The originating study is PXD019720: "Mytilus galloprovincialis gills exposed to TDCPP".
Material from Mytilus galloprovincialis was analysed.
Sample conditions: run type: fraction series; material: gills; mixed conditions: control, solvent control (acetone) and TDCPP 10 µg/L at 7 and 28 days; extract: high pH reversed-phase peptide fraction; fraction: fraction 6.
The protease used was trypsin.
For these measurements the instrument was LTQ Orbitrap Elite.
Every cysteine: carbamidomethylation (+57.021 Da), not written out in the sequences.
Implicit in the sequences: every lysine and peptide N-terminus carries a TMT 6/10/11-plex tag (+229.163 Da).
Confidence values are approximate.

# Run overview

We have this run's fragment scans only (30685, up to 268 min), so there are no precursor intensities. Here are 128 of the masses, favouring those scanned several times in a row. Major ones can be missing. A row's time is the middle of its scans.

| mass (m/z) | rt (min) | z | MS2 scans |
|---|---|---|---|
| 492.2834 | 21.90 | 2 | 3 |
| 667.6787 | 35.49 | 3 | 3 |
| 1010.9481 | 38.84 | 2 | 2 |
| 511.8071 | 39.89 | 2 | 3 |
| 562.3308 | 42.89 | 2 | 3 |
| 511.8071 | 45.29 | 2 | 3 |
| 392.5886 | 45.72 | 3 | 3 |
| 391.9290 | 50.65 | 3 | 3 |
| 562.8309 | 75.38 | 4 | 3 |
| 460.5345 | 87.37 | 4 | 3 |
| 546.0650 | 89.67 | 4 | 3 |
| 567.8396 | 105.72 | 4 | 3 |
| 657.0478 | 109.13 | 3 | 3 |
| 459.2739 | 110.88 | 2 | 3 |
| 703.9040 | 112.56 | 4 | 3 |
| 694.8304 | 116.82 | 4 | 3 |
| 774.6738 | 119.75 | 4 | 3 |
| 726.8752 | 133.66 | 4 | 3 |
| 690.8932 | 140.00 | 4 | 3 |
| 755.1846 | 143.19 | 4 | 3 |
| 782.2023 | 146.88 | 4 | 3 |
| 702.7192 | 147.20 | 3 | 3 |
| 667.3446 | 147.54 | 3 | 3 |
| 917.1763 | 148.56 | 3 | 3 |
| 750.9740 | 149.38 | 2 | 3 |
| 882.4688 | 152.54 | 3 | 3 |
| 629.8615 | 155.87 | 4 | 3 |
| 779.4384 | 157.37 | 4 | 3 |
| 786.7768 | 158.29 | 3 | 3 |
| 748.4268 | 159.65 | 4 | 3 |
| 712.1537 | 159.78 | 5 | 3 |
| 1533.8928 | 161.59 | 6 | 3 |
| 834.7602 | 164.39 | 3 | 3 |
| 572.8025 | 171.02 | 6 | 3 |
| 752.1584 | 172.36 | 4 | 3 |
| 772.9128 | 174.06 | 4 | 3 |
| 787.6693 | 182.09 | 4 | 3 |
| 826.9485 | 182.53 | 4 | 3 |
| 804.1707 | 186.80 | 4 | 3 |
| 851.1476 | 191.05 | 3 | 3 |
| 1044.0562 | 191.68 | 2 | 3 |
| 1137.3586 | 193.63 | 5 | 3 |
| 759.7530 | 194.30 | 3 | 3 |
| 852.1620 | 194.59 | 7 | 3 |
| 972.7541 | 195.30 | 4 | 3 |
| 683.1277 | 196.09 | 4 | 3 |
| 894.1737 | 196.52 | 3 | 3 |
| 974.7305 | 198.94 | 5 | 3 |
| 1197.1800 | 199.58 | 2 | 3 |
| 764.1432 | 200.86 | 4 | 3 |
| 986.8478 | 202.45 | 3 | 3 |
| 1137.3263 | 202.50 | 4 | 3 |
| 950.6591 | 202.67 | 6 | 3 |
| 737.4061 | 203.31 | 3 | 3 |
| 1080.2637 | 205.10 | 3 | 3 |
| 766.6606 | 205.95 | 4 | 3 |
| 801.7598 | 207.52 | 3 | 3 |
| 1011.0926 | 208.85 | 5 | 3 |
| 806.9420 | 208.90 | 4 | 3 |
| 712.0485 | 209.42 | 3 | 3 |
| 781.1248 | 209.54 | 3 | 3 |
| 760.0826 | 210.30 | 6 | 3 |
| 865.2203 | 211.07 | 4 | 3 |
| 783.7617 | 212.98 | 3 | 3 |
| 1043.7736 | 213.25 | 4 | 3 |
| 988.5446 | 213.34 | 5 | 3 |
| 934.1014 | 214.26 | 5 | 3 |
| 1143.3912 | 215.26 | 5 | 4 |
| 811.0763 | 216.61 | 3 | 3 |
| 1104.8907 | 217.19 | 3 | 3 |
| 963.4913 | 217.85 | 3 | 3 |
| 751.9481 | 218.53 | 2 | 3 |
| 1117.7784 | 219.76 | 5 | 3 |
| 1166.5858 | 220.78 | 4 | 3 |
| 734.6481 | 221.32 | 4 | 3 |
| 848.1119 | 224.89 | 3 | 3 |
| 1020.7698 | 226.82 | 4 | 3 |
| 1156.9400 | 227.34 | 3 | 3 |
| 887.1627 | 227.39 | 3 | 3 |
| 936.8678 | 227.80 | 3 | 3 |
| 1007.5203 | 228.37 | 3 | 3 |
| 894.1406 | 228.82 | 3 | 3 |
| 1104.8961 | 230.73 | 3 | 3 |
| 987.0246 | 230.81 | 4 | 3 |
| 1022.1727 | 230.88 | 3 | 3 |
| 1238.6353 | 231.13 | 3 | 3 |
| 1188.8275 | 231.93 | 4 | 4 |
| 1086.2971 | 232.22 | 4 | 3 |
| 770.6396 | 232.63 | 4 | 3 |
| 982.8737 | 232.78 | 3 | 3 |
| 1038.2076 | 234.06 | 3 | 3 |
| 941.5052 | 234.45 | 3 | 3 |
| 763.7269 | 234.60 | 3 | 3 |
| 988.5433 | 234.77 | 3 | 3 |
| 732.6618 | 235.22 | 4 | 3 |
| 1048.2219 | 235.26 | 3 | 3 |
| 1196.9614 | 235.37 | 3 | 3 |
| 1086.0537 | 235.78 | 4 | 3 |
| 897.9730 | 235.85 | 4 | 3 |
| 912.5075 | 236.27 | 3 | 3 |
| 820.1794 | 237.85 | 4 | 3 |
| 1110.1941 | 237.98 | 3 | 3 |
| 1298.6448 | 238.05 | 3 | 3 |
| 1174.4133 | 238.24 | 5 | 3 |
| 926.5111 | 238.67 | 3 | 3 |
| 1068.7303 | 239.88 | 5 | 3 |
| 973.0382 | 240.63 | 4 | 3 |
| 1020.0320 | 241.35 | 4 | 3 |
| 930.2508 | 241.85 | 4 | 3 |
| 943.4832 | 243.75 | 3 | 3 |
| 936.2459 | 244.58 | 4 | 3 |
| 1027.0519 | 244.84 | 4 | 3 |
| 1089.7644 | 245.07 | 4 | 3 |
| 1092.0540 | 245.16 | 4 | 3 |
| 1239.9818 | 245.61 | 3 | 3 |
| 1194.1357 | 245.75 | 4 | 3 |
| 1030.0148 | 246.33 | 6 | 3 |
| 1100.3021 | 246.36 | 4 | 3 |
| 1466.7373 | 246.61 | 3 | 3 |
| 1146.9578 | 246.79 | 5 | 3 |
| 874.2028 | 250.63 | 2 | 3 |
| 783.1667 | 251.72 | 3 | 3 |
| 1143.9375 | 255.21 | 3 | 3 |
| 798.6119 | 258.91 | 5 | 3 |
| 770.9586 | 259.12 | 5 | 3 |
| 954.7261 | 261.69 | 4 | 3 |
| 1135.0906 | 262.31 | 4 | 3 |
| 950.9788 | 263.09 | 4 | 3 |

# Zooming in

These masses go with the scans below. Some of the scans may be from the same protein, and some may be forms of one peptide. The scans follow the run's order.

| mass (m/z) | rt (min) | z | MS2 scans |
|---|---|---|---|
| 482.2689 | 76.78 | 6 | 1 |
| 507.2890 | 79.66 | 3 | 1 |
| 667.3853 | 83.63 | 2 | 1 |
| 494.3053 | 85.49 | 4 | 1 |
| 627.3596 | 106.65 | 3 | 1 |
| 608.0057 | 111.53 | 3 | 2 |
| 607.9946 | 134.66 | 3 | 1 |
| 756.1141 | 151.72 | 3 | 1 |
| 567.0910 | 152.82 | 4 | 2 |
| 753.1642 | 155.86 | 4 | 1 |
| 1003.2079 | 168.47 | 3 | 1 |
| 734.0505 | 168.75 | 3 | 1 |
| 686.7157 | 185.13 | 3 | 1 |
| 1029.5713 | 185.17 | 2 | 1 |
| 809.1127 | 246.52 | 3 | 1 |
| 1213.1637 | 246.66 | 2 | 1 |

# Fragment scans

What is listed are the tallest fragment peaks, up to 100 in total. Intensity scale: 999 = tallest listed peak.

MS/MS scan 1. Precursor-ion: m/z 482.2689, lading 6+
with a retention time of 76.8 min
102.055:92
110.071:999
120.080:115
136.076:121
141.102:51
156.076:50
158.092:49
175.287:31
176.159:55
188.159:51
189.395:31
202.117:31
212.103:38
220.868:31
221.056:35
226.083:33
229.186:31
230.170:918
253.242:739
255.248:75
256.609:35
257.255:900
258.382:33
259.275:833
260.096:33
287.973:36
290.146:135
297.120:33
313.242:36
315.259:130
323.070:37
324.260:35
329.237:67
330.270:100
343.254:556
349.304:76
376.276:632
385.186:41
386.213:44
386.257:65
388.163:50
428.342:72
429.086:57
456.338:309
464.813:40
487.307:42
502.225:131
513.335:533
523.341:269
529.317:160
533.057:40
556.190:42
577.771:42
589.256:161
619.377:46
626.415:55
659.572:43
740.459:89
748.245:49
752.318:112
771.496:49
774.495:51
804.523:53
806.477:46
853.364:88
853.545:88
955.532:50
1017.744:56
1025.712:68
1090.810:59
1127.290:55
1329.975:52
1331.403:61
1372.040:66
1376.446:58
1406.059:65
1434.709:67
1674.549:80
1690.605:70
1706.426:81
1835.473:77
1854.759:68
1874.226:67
Peak labels: E immonium 102.055, H immonium 110.071, cleaved tag 230.170, a1 315.259, b1 343.254, y1 376.276, CIN internal 388.163, b4²⁺ 464.813, y2 513.335, y3 626.415, y4 740.459, y5 853.545
Candidate: LVKEPNNQGGNEHCINIHK
Confidence: 0.90
Protein: C-type lectin domain-containing protein (MGAL_10B027282, A0A8B6EW47)

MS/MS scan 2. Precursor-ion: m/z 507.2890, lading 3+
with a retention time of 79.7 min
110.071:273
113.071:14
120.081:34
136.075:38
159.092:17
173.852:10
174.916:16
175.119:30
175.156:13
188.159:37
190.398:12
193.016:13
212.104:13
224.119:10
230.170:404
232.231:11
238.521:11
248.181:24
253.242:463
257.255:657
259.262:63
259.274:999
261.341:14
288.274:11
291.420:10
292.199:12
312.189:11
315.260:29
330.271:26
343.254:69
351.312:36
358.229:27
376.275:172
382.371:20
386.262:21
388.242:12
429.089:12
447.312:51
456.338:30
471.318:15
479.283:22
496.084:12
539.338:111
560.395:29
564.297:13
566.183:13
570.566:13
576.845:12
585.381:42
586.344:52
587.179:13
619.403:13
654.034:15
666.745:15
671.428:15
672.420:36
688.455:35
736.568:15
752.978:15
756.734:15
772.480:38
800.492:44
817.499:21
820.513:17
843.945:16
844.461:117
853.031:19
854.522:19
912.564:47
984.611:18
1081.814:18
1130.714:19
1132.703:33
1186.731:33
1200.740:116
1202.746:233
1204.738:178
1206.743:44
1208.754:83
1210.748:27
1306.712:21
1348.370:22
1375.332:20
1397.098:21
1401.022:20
Peak labels: H immonium 110.071, Y immonium 136.075, cleaved tag 230.170, a1 315.260, b1 343.254, y1 376.275, b2 456.338, y2 539.338, b3 585.381, b6 844.461
Candidate: LIESGDHYK
Confidence: 0.99
Protein: Titin (MGAL_10B013764, A0A8B6D7X2)

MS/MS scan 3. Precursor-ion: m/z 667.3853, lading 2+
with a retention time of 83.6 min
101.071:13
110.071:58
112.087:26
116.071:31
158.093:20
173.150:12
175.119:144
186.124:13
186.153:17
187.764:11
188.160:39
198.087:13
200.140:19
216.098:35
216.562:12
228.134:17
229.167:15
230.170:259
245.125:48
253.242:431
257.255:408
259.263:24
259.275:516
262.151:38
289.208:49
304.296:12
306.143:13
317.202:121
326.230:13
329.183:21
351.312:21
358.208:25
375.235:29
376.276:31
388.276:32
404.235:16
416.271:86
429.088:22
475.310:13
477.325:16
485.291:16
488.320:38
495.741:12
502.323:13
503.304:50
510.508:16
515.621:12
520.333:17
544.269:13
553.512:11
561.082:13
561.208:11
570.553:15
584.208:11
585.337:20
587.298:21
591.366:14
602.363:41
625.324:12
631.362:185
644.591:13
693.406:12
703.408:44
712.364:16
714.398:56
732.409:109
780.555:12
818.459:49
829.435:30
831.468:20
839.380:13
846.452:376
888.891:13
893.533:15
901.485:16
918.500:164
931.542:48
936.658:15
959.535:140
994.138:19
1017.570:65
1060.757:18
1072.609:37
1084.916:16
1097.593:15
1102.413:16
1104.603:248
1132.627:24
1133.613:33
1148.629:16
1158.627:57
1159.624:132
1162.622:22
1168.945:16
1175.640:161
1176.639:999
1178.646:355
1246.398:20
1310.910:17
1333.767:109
Peak labels: Q immonium 101.071, R-NH3 immonium 112.087, y1-NH3 158.093, y1 175.119, cleaved tag 230.170, y2-NH3 245.125, y2 262.151, a1 289.208, b1 317.202, TNL internal 329.183, y3-NH3 358.208, y3 375.235, a2 388.276, b2 416.271, a3 475.310, b3-H2O 485.291, y4 488.320, b3 503.304, y5-NH3 585.337, y5 602.363, b4 631.362, y6 703.408, b5-H2O 714.398, b5 732.409, a6 818.459, y7 831.468, b6 846.452, y8 918.500, a7 931.542, b7 959.535, y9 1017.570, precursor 1333.767
Candidate: SVSQTNLLSR
Confidence: 0.99
Protein: Echinoderm microtubule-associated protein-like 1/2 (MGAL_10B062815, A0A8B6GYV7)

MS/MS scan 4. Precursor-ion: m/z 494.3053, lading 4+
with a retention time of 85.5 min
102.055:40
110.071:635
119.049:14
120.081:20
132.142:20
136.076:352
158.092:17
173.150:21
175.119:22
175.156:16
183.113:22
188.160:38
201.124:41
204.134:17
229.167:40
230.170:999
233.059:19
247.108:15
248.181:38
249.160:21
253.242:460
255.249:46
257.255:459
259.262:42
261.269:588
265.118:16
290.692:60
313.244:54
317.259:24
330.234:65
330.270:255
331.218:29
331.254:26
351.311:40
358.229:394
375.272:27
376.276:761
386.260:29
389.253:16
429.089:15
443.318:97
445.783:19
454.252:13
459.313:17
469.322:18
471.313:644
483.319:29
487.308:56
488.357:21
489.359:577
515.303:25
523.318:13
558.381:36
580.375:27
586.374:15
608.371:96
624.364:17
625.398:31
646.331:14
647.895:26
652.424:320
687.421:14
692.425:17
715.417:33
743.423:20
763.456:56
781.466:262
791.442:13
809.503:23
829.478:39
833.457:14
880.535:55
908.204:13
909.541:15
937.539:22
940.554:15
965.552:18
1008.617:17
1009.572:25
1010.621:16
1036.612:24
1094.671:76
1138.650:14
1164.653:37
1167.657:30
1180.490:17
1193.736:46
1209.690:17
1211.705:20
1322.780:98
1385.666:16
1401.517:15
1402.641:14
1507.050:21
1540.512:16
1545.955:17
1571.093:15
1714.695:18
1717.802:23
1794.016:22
Peak labels: E immonium 102.055, H immonium 110.071, Y immonium 136.076, cleaved tag 230.170, a1 330.234, b1 358.229, y1 376.276, a2 443.318, KE-CO internal 459.313, b2 471.313, b4²⁺ 483.319, KE internal 487.308, y2 489.359, a3 580.375, KEV internal 586.374, b3 608.371, HKE internal 624.364, y3 652.424, KEVE internal 715.417, b8²⁺ 743.423, y4-H2O 763.456, y4 781.466, y5 880.535, y6 1009.572, b5 1094.671, b6 1193.736, b7 1322.780
Candidate: QLHKEVEYLK
Confidence: 0.99
Protein: C1q domain-containing protein (MGAL_10B068460, A0A8B6BRR3)

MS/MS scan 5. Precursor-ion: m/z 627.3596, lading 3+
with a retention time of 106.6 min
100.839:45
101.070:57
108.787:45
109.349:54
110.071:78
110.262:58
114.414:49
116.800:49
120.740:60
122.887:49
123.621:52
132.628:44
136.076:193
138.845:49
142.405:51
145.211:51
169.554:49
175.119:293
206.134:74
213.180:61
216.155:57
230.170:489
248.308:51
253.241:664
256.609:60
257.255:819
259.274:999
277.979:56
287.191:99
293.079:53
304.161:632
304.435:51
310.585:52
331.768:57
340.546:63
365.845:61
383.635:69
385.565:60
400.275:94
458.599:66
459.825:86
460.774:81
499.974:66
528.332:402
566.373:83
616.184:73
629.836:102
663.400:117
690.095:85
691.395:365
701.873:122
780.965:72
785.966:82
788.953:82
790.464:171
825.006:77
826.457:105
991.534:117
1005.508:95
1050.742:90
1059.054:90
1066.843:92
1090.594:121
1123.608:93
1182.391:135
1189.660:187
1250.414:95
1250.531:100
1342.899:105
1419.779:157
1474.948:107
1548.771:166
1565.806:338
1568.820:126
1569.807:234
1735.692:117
Peak labels: Q immonium 101.070, Y immonium 136.076, y1 175.119, cleaved tag 230.170, b1 287.191, y2 304.161, b2 400.275, b3 528.332, a4 663.400, b4 691.395, b10²⁺ 788.953, b5 790.464, b7 991.534, y7 1090.594, y8 1189.660
Candidate: GLQYVNSLKDER
Confidence: 0.99
Protein: Actin-modulator (MGAL_10B052904, A0A8B6HHG6)

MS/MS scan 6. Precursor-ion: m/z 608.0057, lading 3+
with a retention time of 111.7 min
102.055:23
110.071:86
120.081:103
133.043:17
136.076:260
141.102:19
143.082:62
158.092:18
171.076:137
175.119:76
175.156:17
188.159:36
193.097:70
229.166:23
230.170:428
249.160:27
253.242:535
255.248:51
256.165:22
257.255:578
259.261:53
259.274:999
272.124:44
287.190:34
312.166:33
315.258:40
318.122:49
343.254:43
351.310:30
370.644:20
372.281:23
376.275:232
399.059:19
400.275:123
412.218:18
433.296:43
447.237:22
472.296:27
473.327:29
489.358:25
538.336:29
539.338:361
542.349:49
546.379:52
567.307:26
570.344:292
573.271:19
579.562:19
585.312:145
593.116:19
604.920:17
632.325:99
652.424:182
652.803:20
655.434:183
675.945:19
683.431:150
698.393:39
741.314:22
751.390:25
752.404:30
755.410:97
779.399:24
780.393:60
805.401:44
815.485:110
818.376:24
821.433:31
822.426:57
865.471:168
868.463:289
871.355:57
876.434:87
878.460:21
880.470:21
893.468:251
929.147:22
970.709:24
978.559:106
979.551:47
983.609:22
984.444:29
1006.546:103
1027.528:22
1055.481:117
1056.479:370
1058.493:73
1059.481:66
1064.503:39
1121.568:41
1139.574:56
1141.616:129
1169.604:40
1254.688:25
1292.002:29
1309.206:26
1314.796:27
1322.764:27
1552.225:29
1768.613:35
Peak labels: y1-NH3 158.092, y1 175.119, cleaved tag 230.170, b1 287.190, y3-NH3 312.166, a2 372.281, b2 400.275, a4 542.349, b4 570.344, y6 585.312, a5 655.434, b5 683.431, y7 698.393, y8 755.410, y9 868.463, y12-H2O 1121.568, y12 1139.574
Candidate: GLP(ox)GIP(ox)GTP(ox)GIGAQGPR
Confidence: 0.75
Protein: Collagen, type XVIII, alpha (MGAL_10B039461, A0A8B6F7Q1), if the peptide is right

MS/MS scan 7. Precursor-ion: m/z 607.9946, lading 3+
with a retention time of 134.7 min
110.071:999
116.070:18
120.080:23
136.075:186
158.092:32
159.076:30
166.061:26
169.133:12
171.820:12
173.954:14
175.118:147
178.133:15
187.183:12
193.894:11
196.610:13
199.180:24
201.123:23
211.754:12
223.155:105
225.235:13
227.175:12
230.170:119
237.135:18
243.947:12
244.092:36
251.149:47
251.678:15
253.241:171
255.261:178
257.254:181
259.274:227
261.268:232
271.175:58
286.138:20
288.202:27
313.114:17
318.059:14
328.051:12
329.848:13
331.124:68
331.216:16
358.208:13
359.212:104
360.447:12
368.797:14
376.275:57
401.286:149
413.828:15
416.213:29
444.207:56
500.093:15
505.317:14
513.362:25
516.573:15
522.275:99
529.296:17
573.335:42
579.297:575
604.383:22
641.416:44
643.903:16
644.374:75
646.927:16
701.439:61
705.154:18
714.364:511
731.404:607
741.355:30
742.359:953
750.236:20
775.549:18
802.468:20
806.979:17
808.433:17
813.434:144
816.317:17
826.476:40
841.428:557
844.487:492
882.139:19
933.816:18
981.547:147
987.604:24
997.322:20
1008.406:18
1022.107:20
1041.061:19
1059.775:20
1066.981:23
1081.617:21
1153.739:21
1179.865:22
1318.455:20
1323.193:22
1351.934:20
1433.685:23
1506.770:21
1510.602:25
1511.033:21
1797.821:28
Peak labels: H immonium 110.071, Y immonium 136.075, y1-NH3 158.092, SA internal 159.076, y1 175.118, LL-CO internal 199.180, LS internal 201.123, HL-CO internal 223.155, LL internal 227.175, cleaved tag 230.170, VH internal 237.135, AGD internal 244.092, HL internal 251.149, y2-NH3 271.175, GDL internal 286.138, y2 288.202, SAGD internal 331.124, a1 331.216, b1 359.212, y3 401.286, b2 522.275, y5 573.335, b3 579.297, y6 644.374, a4 714.364, y7 731.404, b4 742.359, a5 813.434, y8-H2O 826.476, b5 841.428, y8 844.487, y9 981.547
Candidate: EYGYVHLSAGDLLR
Confidence: 0.99
Protein: UMP-CMP kinase (MGAL_10B055101, A0A8B6DMU9)

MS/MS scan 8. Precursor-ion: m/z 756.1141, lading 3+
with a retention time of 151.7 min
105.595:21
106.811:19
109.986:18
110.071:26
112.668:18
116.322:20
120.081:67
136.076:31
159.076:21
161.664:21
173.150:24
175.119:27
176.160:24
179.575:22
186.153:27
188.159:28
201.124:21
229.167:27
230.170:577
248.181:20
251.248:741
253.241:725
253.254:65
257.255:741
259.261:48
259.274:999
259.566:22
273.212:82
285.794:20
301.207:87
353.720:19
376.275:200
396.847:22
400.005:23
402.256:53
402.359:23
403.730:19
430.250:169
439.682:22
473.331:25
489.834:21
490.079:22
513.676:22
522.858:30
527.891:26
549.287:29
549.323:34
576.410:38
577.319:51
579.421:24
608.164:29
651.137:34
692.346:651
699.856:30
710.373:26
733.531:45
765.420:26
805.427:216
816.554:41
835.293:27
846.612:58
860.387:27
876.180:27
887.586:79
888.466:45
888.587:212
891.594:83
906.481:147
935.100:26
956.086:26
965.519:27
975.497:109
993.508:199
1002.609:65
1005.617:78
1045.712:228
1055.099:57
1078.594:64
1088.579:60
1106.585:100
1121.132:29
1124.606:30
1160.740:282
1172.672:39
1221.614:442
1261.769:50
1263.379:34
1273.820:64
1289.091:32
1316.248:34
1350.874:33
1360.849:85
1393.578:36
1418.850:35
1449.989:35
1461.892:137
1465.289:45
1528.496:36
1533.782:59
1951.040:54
Peak labels: F immonium 120.081, cleaved tag 230.170, a1 273.212, b1 301.207, y1 376.275, a2 402.256, b2 430.250, a3 549.323, b3 577.319, b4 692.346, y2 733.531, b5 805.427, y3 846.612, b6-H2O 888.466, b6 906.481, a7 965.519, b7-H2O 975.497, b7 993.508, y5 1045.712, a8 1078.594, b8-H2O 1088.579, b8 1106.585, y6 1160.740, b9 1221.614, y7 1273.820, y8 1360.849, y9 1461.892, b12 1533.782
Candidate: AEFDLTSLN(deam)AQLKK
Confidence: 0.99
Protein: C1q domain-containing protein (MGAL_10B068460, A0A8B6BRR3)

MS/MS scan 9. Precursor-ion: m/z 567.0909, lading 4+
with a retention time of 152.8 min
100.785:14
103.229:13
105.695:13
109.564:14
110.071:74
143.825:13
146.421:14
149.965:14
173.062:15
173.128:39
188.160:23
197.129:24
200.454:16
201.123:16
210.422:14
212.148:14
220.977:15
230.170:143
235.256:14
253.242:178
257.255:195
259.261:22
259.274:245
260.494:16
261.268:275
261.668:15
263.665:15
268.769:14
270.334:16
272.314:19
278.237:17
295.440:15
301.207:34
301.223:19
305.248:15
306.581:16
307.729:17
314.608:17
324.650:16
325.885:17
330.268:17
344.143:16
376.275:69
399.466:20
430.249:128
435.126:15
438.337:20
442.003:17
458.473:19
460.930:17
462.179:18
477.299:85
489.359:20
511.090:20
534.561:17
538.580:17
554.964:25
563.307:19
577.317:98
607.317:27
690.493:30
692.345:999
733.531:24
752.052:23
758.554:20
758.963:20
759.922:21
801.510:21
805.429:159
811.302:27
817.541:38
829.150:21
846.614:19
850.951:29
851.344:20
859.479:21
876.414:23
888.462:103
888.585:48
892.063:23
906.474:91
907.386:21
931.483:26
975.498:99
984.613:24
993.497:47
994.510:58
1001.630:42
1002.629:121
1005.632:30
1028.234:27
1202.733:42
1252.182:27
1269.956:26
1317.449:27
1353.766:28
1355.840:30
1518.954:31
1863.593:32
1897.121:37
Against scan 8, this peptide measures about 0.99 Da lighter. The peaks in common include scan 8's b3, b4, b5, b6, b7, y1, y2 and y3.
Peak labels: cleaved tag 230.170, b1 301.207, y1 376.275, b2 430.249, b3 577.317, b4 692.345, y2 733.531, b5 805.429, y3 846.614, b6-H2O 888.462, b6 906.474, b7-H2O 975.498, b7 993.497
Candidate: AEFDLTSLNAQLKK
Confidence: 0.99
Protein: C1q domain-containing protein (MGAL_10B068460, A0A8B6BRR3)

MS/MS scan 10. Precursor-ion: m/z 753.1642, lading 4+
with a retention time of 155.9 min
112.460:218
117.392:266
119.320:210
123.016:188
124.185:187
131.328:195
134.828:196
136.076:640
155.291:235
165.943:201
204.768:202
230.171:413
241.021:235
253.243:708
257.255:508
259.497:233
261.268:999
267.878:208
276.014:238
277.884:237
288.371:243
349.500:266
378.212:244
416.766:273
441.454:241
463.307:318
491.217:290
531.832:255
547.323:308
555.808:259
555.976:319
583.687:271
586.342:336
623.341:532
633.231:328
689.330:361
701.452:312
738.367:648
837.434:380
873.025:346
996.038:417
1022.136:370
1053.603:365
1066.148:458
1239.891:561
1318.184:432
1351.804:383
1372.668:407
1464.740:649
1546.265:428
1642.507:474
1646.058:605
Peak labels: Y immonium 136.076, cleaved tag 230.171, y2 463.307, b3 586.342, y3 623.341, y4 738.367, y5 837.434
Candidate: LNEMIGAKPLAQGEYVVDCSK
Confidence: 0.90
Protein: Cathepsin D (MGAL_10B023626, A0A8B6D4C8)

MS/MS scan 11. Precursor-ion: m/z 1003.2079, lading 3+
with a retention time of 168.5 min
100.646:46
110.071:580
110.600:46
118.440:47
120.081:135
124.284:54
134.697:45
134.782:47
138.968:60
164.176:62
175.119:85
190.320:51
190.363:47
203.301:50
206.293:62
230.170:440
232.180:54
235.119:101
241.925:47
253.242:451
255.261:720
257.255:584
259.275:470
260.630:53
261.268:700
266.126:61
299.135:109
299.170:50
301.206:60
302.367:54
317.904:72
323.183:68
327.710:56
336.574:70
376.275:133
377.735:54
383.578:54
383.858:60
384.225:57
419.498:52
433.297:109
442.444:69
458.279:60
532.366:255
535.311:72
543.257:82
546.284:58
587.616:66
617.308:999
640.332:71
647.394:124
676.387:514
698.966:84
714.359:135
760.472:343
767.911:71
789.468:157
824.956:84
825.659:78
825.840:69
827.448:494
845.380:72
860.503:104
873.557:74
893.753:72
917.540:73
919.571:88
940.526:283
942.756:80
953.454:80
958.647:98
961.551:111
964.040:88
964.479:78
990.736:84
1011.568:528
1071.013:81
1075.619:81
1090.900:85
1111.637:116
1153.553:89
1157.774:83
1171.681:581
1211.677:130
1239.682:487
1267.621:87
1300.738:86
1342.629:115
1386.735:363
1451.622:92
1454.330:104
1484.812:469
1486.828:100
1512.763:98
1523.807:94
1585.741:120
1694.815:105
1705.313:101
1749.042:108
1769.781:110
Peak labels: none
Candidate: not identified

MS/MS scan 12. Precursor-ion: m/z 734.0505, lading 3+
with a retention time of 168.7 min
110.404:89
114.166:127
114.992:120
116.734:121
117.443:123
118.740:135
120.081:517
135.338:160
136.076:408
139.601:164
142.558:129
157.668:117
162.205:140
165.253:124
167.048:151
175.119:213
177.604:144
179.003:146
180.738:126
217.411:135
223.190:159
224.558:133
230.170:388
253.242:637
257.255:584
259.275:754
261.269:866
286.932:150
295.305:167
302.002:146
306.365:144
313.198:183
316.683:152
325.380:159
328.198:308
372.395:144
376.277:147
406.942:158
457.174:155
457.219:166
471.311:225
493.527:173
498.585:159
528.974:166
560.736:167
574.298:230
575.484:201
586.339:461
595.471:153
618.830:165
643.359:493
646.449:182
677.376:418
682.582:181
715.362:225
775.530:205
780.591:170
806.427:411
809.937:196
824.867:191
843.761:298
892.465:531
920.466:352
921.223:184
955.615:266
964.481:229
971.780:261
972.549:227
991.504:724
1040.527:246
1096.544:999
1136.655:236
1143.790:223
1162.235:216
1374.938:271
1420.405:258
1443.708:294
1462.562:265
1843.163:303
Peak labels: F immonium 120.081, Y immonium 136.076, y1 175.119, cleaved tag 230.170, b2 471.311, b3 586.339, b4 643.359, y6 677.376, b5 806.427, y8 892.465, b6 920.466, b7 991.504, y10 1096.544
Candidate: LQN(deam)GYNAIGFSQGGQFLR
Confidence: 0.99
Protein: Palmitoyl-protein thioesterase 1 (MGAL_10B082626, A0A8B6D6E2)

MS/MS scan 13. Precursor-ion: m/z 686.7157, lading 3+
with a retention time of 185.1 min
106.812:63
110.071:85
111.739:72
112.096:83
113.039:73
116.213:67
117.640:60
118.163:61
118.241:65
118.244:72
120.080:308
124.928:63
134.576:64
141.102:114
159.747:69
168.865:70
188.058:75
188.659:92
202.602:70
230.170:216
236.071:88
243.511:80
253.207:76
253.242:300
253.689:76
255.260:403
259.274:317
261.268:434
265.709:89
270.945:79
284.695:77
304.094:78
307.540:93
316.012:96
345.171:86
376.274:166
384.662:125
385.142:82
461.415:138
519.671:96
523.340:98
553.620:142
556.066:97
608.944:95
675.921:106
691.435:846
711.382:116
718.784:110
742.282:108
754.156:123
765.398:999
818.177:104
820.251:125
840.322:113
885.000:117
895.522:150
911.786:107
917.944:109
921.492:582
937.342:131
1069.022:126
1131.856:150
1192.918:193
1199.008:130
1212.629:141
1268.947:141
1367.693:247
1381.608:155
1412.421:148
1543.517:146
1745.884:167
Peak labels: F immonium 120.080, cleaved tag 230.170, y1 376.274, y2 523.340, y4 691.435, b5 765.398, y6 895.522, b7 921.492, b11 1367.693
Candidate: GVTYDVGLEGFPAFK
Confidence: 0.90
Protein: Collagen, type XVIII, alpha (MGAL_10B039461, A0A8B6F7Q1)

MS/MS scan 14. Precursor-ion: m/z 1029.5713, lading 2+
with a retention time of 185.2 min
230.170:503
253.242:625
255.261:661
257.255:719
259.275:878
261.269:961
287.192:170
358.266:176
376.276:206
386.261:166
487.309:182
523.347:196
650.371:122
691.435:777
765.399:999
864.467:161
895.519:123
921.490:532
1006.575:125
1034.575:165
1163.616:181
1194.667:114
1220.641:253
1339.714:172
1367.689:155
The same neutral mass as scan 13, in a different charge state and at about the same time. Recurring here: scan 13's b5, b7, y1, y2, y4 and y6.
Peak labels: cleaved tag 230.170, b1 287.192, a2 358.266, y1 376.276, b2 386.261, b3 487.309, y2 523.347, b4 650.371, y4 691.435, b5 765.399, b6 864.467, y6 895.519, b7 921.490, a8 1006.575, b8 1034.575, b9 1163.616, y9 1194.667, b10 1220.641
Candidate: GVTYDVGLEGFPAFK
Confidence: 0.99
Protein: Collagen, type XVIII, alpha (MGAL_10B039461, A0A8B6F7Q1)

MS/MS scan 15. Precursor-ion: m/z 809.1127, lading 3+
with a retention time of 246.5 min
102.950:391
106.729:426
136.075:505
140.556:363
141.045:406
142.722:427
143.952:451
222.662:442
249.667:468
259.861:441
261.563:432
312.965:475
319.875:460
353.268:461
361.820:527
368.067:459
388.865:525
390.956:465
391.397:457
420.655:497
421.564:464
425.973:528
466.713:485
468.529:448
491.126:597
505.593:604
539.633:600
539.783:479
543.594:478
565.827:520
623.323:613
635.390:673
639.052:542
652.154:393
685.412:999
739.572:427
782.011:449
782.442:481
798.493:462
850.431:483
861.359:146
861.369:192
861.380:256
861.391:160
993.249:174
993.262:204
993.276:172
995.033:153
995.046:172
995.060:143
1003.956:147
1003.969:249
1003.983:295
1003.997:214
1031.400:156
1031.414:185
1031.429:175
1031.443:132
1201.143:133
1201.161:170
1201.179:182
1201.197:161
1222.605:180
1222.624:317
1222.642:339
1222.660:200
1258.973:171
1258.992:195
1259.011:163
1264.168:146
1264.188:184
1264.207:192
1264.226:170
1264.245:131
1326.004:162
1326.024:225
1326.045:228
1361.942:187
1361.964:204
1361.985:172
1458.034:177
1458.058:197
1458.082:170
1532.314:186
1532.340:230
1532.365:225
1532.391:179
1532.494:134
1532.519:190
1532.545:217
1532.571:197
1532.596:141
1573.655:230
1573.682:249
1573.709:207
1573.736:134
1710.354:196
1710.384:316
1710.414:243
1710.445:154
Peak labels: Y immonium 136.075, y5 635.390, b5 685.412, b6 798.493, y10 1222.642
Candidate: VPTTGIIEYPFDLDSIIFR
Confidence: 0.60
Protein: Guanine nucleotide-binding protein subunit alpha (MGAL_10B079922, A0A8B6GHF9), if the peptide is right

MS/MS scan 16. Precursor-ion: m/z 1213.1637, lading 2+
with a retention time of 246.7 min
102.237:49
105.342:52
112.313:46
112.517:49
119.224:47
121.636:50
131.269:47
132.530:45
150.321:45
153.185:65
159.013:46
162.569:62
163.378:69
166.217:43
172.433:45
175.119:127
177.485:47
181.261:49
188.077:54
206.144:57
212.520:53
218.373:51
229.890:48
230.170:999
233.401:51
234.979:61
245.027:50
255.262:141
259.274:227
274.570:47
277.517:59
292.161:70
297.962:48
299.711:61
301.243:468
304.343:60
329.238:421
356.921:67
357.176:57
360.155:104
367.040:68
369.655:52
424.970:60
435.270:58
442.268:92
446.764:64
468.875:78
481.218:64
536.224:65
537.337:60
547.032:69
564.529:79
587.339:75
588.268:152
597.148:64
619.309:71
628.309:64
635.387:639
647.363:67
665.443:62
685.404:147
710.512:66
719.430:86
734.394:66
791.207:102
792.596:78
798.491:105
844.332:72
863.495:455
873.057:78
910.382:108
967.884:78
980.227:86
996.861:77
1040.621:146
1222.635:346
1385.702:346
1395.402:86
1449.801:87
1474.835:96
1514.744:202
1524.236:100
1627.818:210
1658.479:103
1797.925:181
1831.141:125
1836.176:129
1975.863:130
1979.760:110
Peak labels: y1 175.119, cleaved tag 230.170, a1 301.243, b1 329.238, PTTG internal 357.176, PFD internal 360.155, y3 435.270, y5 635.387, b5 685.404, b6 798.491, y7 863.495, b8 1040.621, y10 1222.635, y11 1385.702, y12 1514.744, y13 1627.818, y15 1797.925
Candidate: VPTTGIIEYPFDLDSIIFR
Confidence: 0.99
Protein: Guanine nucleotide-binding protein subunit alpha (MGAL_10B079922, A0A8B6GHF9)

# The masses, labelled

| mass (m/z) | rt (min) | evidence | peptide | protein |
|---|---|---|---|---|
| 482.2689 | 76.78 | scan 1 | LVKEPNNQGGNEHCINIHK | C-type lectin domain-containing protein (A0A8B6EW47) |
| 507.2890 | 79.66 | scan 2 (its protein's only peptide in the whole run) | LIESGDHYK | Titin (A0A8B6D7X2) (rests on one peptide) |
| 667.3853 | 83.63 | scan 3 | SVSQTNLLSR | Echinoderm microtubule-associated protein-like 1/2 (A0A8B6GYV7) |
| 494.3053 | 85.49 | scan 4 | QLHKEVEYLK | C1q domain-containing protein (A0A8B6BRR3) |
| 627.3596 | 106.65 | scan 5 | GLQYVNSLKDER | Actin-modulator (A0A8B6HHG6) |
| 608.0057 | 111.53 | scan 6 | GLP(ox)GIP(ox)GTP(ox)GIGAQGPR (uncertain) | Collagen, type XVIII, alpha (A0A8B6F7Q1), if the peptide is right |
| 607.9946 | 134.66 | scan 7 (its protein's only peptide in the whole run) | EYGYVHLSAGDLLR | UMP-CMP kinase (A0A8B6DMU9) (rests on one peptide) |
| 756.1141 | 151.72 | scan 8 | AEFDLTSLN(deam)AQLKK | C1q domain-containing protein (A0A8B6BRR3) |
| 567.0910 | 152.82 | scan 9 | AEFDLTSLNAQLKK | C1q domain-containing protein (A0A8B6BRR3) |
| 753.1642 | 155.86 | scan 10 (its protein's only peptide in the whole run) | LNEMIGAKPLAQGEYVVDCSK | Cathepsin D (A0A8B6D4C8) (rests on one peptide) |
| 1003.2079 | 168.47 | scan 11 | unlabelled | - |
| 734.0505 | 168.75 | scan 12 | LQN(deam)GYNAIGFSQGGQFLR | Palmitoyl-protein thioesterase 1 (A0A8B6D6E2) |
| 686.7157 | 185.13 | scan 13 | GVTYDVGLEGFPAFK | Collagen, type XVIII, alpha (A0A8B6F7Q1) |
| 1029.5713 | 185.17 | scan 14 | GVTYDVGLEGFPAFK | Collagen, type XVIII, alpha (A0A8B6F7Q1) |
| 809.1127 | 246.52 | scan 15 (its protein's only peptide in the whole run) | VPTTGIIEYPFDLDSIIFR (uncertain) | Guanine nucleotide-binding protein subunit alpha (A0A8B6GHF9), if the peptide is right (rests on one peptide) |
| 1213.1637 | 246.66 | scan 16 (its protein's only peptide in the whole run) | VPTTGIIEYPFDLDSIIFR | Guanine nucleotide-binding protein subunit alpha (A0A8B6GHF9) (rests on one peptide) |

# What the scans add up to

- Scans 4, 8 and 9: 2 peptides of C1q domain-containing protein (MGAL_10B068460, A0A8B6BRR3). These scans cover residues 48-61 and 90-99 of its 231 residues.